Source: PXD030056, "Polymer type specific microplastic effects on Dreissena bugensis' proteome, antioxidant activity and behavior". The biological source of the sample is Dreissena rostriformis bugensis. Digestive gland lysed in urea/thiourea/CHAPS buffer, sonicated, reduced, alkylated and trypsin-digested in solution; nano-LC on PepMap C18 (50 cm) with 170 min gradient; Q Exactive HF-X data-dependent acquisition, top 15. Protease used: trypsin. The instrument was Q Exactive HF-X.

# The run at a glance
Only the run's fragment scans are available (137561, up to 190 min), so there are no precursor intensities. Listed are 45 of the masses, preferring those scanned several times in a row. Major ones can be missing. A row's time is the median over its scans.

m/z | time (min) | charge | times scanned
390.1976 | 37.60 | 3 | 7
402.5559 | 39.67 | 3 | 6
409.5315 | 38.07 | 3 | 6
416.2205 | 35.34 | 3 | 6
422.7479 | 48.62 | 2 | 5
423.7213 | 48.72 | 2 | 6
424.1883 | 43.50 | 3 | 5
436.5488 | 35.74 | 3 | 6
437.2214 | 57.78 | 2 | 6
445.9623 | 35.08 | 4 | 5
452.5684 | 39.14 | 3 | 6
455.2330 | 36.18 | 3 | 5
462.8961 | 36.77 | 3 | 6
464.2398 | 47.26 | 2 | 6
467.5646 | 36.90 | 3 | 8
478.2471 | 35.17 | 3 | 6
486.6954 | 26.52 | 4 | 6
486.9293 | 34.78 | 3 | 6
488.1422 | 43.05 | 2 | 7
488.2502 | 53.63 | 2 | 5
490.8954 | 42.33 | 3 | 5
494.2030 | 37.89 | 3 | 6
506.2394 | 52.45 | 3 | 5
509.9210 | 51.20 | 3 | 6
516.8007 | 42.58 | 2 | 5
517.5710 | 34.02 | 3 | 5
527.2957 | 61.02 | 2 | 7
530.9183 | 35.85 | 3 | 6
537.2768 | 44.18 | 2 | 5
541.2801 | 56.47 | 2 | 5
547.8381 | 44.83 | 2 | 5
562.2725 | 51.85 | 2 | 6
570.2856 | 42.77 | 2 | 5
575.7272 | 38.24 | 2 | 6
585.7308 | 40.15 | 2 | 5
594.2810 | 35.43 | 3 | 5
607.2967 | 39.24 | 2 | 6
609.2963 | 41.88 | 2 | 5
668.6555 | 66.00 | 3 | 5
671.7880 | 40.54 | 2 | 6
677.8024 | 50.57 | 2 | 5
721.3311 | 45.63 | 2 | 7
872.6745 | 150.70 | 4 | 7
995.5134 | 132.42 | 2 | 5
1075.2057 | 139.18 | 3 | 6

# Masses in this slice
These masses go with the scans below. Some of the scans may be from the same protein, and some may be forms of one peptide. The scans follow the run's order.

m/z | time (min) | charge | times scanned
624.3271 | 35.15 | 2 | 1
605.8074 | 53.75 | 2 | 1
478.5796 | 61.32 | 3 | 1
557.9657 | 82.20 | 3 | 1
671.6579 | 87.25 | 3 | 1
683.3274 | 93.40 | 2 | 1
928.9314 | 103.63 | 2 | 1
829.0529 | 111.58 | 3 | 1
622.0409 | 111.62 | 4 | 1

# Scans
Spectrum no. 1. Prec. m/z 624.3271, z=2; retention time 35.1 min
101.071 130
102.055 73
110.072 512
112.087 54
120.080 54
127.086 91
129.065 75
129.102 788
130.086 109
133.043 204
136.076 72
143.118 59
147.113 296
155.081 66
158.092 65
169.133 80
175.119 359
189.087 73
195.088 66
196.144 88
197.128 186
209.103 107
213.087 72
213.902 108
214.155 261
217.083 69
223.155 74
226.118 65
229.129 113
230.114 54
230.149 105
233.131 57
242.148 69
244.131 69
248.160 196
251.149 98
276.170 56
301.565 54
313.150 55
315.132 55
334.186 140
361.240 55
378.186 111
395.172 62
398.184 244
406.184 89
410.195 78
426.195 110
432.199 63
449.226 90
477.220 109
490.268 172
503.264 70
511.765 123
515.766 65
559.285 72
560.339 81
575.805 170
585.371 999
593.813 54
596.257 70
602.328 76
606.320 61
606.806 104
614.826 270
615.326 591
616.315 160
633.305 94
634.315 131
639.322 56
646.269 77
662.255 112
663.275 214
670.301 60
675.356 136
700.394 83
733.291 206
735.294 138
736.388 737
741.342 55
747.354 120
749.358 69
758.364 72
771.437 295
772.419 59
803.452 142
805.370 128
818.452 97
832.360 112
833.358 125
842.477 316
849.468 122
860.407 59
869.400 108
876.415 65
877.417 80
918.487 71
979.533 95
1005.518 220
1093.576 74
Best candidate: GPNHAADPIVTR
Confidence in the match: 99%
Lower-ranked matches: none
Protein: Nudix hydrolase domain-containing protein (DPMN_008342, A0A9D4MZ36, Dreissena polymorpha)
Peak assignments:
110.072,imm. H
112.087,imm. R-NH3
127.086,a2
155.081,b2
158.092,y1-NH3
175.119,y1
276.170,y2
378.186,a4
406.184,b4
449.226,a5
477.220,b5
490.268,y9²⁺
585.371,y5
615.326,precursor-H2O²⁺
663.275,b7
700.394,y6
771.437,y7
842.477,y8
979.533,y9
1093.576,y10

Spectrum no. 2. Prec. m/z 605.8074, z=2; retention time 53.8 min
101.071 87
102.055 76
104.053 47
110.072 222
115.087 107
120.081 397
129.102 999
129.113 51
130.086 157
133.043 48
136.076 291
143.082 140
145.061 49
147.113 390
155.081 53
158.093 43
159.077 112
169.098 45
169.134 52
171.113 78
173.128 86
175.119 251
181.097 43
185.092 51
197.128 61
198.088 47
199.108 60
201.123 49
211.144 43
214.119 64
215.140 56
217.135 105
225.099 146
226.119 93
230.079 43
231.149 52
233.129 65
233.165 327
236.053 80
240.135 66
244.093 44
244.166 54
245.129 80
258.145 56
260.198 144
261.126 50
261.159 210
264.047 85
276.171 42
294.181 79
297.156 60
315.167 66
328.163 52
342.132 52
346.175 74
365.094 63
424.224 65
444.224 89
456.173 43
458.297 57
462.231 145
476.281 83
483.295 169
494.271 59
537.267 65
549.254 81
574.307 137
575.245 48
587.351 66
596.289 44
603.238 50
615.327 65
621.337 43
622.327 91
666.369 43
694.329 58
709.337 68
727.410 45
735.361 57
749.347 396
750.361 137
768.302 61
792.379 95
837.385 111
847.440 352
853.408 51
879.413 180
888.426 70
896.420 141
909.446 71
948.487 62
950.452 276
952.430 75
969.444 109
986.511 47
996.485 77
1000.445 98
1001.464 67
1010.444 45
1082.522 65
Best candidate: FLASGSGDTTVR
Confidence in the match: 90%
Lower-ranked matches: none
Protein: NLE domain-containing protein (DPMN_008672, A0A9D4RX76, Dreissena polymorpha)
Peak assignments:
120.081,imm. F
129.113,imm. R
158.093,y1-NH3
175.119,y1
233.165,a2
261.159,b2
476.281,y4
735.361,y7
792.379,y8
879.413,y9
950.452,y10

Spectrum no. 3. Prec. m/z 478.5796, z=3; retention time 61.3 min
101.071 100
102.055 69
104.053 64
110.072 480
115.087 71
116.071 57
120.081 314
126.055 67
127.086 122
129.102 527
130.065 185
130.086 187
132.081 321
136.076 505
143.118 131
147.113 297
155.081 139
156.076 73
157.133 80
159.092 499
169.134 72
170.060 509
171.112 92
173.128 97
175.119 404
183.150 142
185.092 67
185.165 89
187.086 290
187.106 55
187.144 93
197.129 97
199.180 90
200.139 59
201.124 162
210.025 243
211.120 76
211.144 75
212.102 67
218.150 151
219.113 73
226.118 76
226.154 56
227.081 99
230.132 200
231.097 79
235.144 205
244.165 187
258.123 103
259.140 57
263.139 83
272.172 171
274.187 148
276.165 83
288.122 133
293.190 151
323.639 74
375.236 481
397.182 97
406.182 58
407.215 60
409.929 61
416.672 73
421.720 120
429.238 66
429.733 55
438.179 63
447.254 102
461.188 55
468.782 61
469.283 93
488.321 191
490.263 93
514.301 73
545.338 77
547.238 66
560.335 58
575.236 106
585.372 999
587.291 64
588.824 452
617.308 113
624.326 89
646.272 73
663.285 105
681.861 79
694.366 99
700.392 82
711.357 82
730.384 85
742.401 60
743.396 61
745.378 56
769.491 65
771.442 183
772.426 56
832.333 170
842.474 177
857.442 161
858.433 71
Against scan 1, this peptide measures about 186.08 Da heavier. Shared peaks include that scan's y1, y2, y5, y6, y7, y8 and y9²⁺.
Best candidate: WGPNHAADPIVTR
Confidence in the match: 99%
Lower-ranked matches: none
Protein: Nudix hydrolase domain-containing protein (DPMN_008342, A0A9D4MZ36, Dreissena polymorpha)
Peak assignments:
110.072,imm. H
159.092,imm. W
175.119,y1
259.140,y2-NH3
276.165,y2
288.122,b5-NH3²⁺
293.190,y5²⁺
323.639,b6-NH3²⁺
375.236,y3
406.182,internal-GPNH
416.672,b8-NH3²⁺
438.179,b4-NH3
488.321,y4
490.263,y9²⁺
575.236,b5-NH3
585.372,y5
624.326,y12²⁺
646.272,b6-NH3
700.392,y6
771.442,y7
832.333,b8-NH3
842.474,y8

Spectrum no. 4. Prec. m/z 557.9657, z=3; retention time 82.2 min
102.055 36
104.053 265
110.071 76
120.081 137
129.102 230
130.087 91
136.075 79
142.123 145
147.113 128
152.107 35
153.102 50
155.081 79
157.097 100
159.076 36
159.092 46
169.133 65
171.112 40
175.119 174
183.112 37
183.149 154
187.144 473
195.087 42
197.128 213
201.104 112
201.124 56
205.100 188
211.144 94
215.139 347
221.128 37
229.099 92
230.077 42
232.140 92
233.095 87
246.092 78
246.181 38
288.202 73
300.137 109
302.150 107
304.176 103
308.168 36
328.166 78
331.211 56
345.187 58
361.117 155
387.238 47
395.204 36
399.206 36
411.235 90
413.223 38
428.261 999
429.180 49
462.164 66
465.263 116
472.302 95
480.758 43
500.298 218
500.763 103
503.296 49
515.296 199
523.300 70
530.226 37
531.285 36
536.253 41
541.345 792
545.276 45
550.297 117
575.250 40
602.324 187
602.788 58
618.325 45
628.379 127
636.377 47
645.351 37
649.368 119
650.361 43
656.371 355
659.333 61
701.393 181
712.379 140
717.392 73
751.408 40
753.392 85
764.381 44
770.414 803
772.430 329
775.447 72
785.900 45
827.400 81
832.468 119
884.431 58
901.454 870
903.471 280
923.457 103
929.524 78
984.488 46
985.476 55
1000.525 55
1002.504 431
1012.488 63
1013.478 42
Best candidate: RFPVPDDKVDWAVK
Confidence in the match: 90%
Lower-ranked matches: none
Protein: Nudix hydrolase domain-containing protein (DPMN_008342, A0A9D4MZ36, Dreissena polymorpha)
Peak assignments:
120.081,imm. F
129.102,y1-H2O
130.087,y1-NH3
147.113,y1
159.092,imm. W
246.181,y2
304.176,b2
472.302,a4
480.758,y8²⁺
500.298,b4
503.296,y4
618.325,y5
712.379,b6
717.392,y6
827.400,b7

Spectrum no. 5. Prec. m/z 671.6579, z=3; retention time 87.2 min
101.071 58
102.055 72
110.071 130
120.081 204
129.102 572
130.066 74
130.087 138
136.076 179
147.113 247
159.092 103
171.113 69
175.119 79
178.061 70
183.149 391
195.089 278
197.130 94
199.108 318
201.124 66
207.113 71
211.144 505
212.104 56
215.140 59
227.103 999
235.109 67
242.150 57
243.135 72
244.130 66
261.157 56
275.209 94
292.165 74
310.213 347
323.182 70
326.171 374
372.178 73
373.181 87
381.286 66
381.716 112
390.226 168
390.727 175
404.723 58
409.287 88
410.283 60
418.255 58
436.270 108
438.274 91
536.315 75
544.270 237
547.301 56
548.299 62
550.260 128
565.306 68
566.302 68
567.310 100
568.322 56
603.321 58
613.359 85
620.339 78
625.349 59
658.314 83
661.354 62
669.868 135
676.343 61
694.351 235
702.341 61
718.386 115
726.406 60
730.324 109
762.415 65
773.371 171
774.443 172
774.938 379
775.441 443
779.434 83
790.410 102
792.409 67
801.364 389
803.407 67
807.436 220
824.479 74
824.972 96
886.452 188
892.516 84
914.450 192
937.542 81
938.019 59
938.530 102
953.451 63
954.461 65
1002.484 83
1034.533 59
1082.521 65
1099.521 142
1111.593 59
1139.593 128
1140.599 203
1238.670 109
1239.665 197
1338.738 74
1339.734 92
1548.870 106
Best candidate: RTDGGGWALPGGMVNPGENK
Confidence in the match: 90%
Lower-ranked matches: none
Protein: Nudix hydrolase domain-containing protein (DPMN_008342, A0A9D4MZ36, Dreissena polymorpha)
Peak assignments:
102.055,imm. E
129.102,y1-H2O
130.087,y1-NH3
147.113,y1
159.092,imm. W
235.109,b5-H2O²⁺
244.130,y2-NH3
261.157,y2
373.181,b3
544.270,y5
550.260,y11²⁺
658.314,y6
730.324,b7
773.371,a8
801.364,b8
886.452,a9
914.450,b9
1002.484,y10
1099.521,y11

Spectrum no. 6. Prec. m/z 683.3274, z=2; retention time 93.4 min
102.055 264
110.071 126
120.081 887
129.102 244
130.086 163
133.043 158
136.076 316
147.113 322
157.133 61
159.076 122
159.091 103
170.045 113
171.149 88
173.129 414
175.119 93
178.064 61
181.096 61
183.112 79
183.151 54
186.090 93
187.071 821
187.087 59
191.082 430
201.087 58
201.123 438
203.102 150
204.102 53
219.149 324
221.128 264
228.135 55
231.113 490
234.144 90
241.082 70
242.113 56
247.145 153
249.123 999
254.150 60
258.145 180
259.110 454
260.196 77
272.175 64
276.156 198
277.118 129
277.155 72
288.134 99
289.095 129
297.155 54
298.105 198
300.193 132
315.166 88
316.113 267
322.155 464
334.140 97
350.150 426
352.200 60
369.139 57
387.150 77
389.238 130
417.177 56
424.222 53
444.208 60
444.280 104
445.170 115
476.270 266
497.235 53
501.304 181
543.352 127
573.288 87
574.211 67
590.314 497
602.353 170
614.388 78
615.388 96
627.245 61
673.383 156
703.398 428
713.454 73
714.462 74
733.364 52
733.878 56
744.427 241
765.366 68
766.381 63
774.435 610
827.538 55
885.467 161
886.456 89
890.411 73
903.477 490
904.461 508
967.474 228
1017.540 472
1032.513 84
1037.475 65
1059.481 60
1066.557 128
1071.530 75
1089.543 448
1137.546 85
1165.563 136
Best candidate: EFGEEALNSLEK
Confidence in the match: 99%
Lower-ranked matches: none
Protein: Nudix hydrolase domain-containing protein (DPMN_008342, A0A9D4MZ36, Dreissena polymorpha)
Peak assignments:
102.055,a1
120.081,imm. F
129.102,y1-H2O
130.086,y1-NH3
147.113,y1
249.123,a2
258.145,y2-H2O
259.110,b2-H2O
276.156,y2
277.118,b2
297.155,internal-LNS-H2O
298.105,internal-GEE-H2O
315.166,internal-LNS
316.113,internal-GEE
334.140,b3
352.200,y6²⁺
387.150,internal-GEEA
389.238,y3
444.208,internal-NSLE
445.170,b4-H2O
476.270,y4
573.288,y5-NH3
574.211,b5-H2O
590.314,y5
703.398,y6
774.435,y7
885.467,y8-H2O
886.456,y8-NH3
903.477,y8
1032.513,y9
1071.530,y10-H2O
1089.543,y10
Another precursor seems to contribute: YWLC[+57.0215]AATGPSIK (2+, m/z 683.84): y2 260.196, b2 350.150, y4 444.280, y5 501.304, y6 602.353, y7 673.383, y8 744.427, y9 904.461, y10 1017.540

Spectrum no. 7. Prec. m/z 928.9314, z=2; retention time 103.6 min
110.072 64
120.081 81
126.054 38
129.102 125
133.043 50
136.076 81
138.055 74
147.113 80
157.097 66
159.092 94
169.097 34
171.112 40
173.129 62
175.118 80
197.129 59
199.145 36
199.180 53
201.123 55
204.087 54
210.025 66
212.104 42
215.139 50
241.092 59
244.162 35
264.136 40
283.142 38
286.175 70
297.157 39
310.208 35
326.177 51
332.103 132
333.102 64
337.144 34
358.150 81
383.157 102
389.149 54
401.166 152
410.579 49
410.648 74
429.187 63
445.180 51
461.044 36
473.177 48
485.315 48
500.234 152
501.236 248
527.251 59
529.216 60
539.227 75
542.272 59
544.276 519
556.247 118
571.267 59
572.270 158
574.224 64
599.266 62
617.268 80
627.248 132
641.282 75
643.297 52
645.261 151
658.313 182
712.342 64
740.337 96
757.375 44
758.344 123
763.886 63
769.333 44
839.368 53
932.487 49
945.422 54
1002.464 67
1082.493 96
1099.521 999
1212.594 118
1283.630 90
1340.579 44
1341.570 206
Relative to scan 5, this peptide measures about 156.10 Da lighter. Shared peaks include that scan's y1, y5, y6, y10 and y11. Shifted by that mass: scan 5's b7 to 574.224 (b6 here), b8 to 645.261 (b7 here), b9 to 758.344 (b8 here).
Best candidate: TDGGGWALPGGMVNPGENK
Confidence in the match: 99%
Lower-ranked matches: none
Protein: Nudix hydrolase domain-containing protein (DPMN_008342, A0A9D4MZ36, Dreissena polymorpha)
Peak assignments:
129.102,y1-H2O
147.113,y1
159.092,imm. W
212.104,internal-NP
358.150,internal-GGGW
527.251,y5-NH3
544.276,y5
574.224,b6
617.268,a7
627.248,b7-H2O
641.282,y6-NH3
645.261,b7
658.313,y6
740.337,b8-H2O
757.375,y7
758.344,b8
763.886,y15²⁺
1002.464,y10
1082.493,b12-H2O
1099.521,y11
1212.594,y12
1283.630,y13

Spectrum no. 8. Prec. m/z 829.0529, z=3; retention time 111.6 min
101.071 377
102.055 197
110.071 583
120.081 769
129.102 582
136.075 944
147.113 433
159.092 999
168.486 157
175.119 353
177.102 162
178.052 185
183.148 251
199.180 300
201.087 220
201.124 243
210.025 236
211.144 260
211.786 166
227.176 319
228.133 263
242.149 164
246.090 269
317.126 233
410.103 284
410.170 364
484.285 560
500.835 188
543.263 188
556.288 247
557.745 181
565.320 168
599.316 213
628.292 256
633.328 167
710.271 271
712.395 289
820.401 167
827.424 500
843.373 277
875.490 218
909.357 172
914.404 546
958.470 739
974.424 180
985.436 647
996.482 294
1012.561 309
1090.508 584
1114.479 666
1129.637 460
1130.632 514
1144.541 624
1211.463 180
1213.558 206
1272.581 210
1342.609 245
Best candidate: FSLHAGDDAAEVQWMDIDHSLK
Confidence in the match: 99%
Lower-ranked matches: none
Protein: Nudix hydrolase domain-containing protein (DPMN_008342, A0A9D4MZ36, Dreissena polymorpha)
Peak assignments:
101.071,imm. Q
102.055,imm. E
110.071,imm. H
120.081,imm. F
129.102,y1-H2O
147.113,y1
159.092,imm. W
201.087,internal-AE
201.124,internal-SL
228.133,internal-VQ
484.285,y4
556.288,b5
557.745,b11²⁺
599.316,y5
628.292,y10-NH3²⁺
712.395,y6
827.424,y7
843.373,b8
914.404,b9
958.470,y8
985.436,b10
1114.479,b11
1144.541,y9
1213.558,b12
1272.581,y10

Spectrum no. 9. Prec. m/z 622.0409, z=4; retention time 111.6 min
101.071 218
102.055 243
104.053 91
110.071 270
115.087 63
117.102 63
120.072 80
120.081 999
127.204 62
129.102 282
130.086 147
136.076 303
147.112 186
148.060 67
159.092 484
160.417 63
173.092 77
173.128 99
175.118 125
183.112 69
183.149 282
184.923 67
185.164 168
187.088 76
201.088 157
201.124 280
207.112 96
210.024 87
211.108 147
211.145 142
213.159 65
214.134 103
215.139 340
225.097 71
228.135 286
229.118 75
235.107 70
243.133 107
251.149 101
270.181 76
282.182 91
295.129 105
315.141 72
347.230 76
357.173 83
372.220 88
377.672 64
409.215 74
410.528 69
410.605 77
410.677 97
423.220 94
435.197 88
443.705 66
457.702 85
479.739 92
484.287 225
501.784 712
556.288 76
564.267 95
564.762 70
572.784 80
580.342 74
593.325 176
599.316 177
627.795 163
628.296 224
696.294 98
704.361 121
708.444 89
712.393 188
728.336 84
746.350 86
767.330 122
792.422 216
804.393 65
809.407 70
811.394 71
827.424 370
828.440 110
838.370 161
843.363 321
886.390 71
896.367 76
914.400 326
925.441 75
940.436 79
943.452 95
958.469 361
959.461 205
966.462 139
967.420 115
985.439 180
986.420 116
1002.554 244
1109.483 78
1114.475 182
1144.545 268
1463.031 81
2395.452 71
Same neutral mass as scan 8, at another charge and at about the same time. The peaks in common include that scan's b11, y1, y4, y5, y6, y7, y8 and y9.
Best candidate: FSLHAGDDAAEVQWMDIDHSLK
Confidence in the match: 99%
Lower-ranked matches: none
Protein: Nudix hydrolase domain-containing protein (DPMN_008342, A0A9D4MZ36, Dreissena polymorpha)
Peak assignments:
101.071,imm. Q
102.055,imm. E
104.053,imm. M
110.071,imm. H
120.081,imm. F
129.102,y1-H2O
130.086,y1-NH3
147.112,y1
159.092,imm. W
173.092,internal-AE-CO
173.128,internal-SL-CO
183.112,internal-SL-H2O
201.088,internal-AE
201.124,internal-SL
207.112,a2
211.108,internal-EV-H2O
225.097,internal-HS
228.135,internal-VQ
229.118,internal-EV
235.107,b2
243.133,b4²⁺
251.149,internal-LH
347.230,y3
457.702,b9²⁺
479.739,y8²⁺
484.287,y4
556.288,b5
564.267,y9-NH3²⁺
572.784,y9²⁺
599.316,y5
627.795,y10-H2O²⁺
628.296,y10-NH3²⁺
712.393,y6
728.336,b7
809.407,y7-H2O
827.424,y7
843.363,b8
914.400,b9
958.469,y8
967.420,b10-H2O
985.439,b10
1114.475,b11
1144.545,y9

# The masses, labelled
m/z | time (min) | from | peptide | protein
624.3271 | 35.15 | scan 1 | GPNHAADPIVTR | Nudix hydrolase domain-containing protein (A0A9D4MZ36)
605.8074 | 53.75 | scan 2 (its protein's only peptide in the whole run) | FLASGSGDTTVR | NLE domain-containing protein (A0A9D4RX76) (rests on one peptide)
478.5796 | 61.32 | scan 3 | WGPNHAADPIVTR | Nudix hydrolase domain-containing protein (A0A9D4MZ36)
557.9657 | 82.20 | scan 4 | RFPVPDDKVDWAVK | Nudix hydrolase domain-containing protein (A0A9D4MZ36)
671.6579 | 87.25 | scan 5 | RTDGGGWALPGGMVNPGENK | Nudix hydrolase domain-containing protein (A0A9D4MZ36)
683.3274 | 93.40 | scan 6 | EFGEEALNSLEK | Nudix hydrolase domain-containing protein (A0A9D4MZ36)
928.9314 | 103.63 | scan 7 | TDGGGWALPGGMVNPGENK | Nudix hydrolase domain-containing protein (A0A9D4MZ36)
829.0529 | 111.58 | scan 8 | FSLHAGDDAAEVQWMDIDHSLK | Nudix hydrolase domain-containing protein (A0A9D4MZ36)
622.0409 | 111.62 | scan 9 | FSLHAGDDAAEVQWMDIDHSLK | Nudix hydrolase domain-containing protein (A0A9D4MZ36)

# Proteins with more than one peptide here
- Scans 1, 3, 4, 5, 6, 7, 8 and 9: 7 peptides of Nudix hydrolase domain-containing protein (DPMN_008342, A0A9D4MZ36, Dreissena polymorpha). These scans cover residues 20-33, 112-124, 149-168, 175-186 and 242-263 of its 283 residues.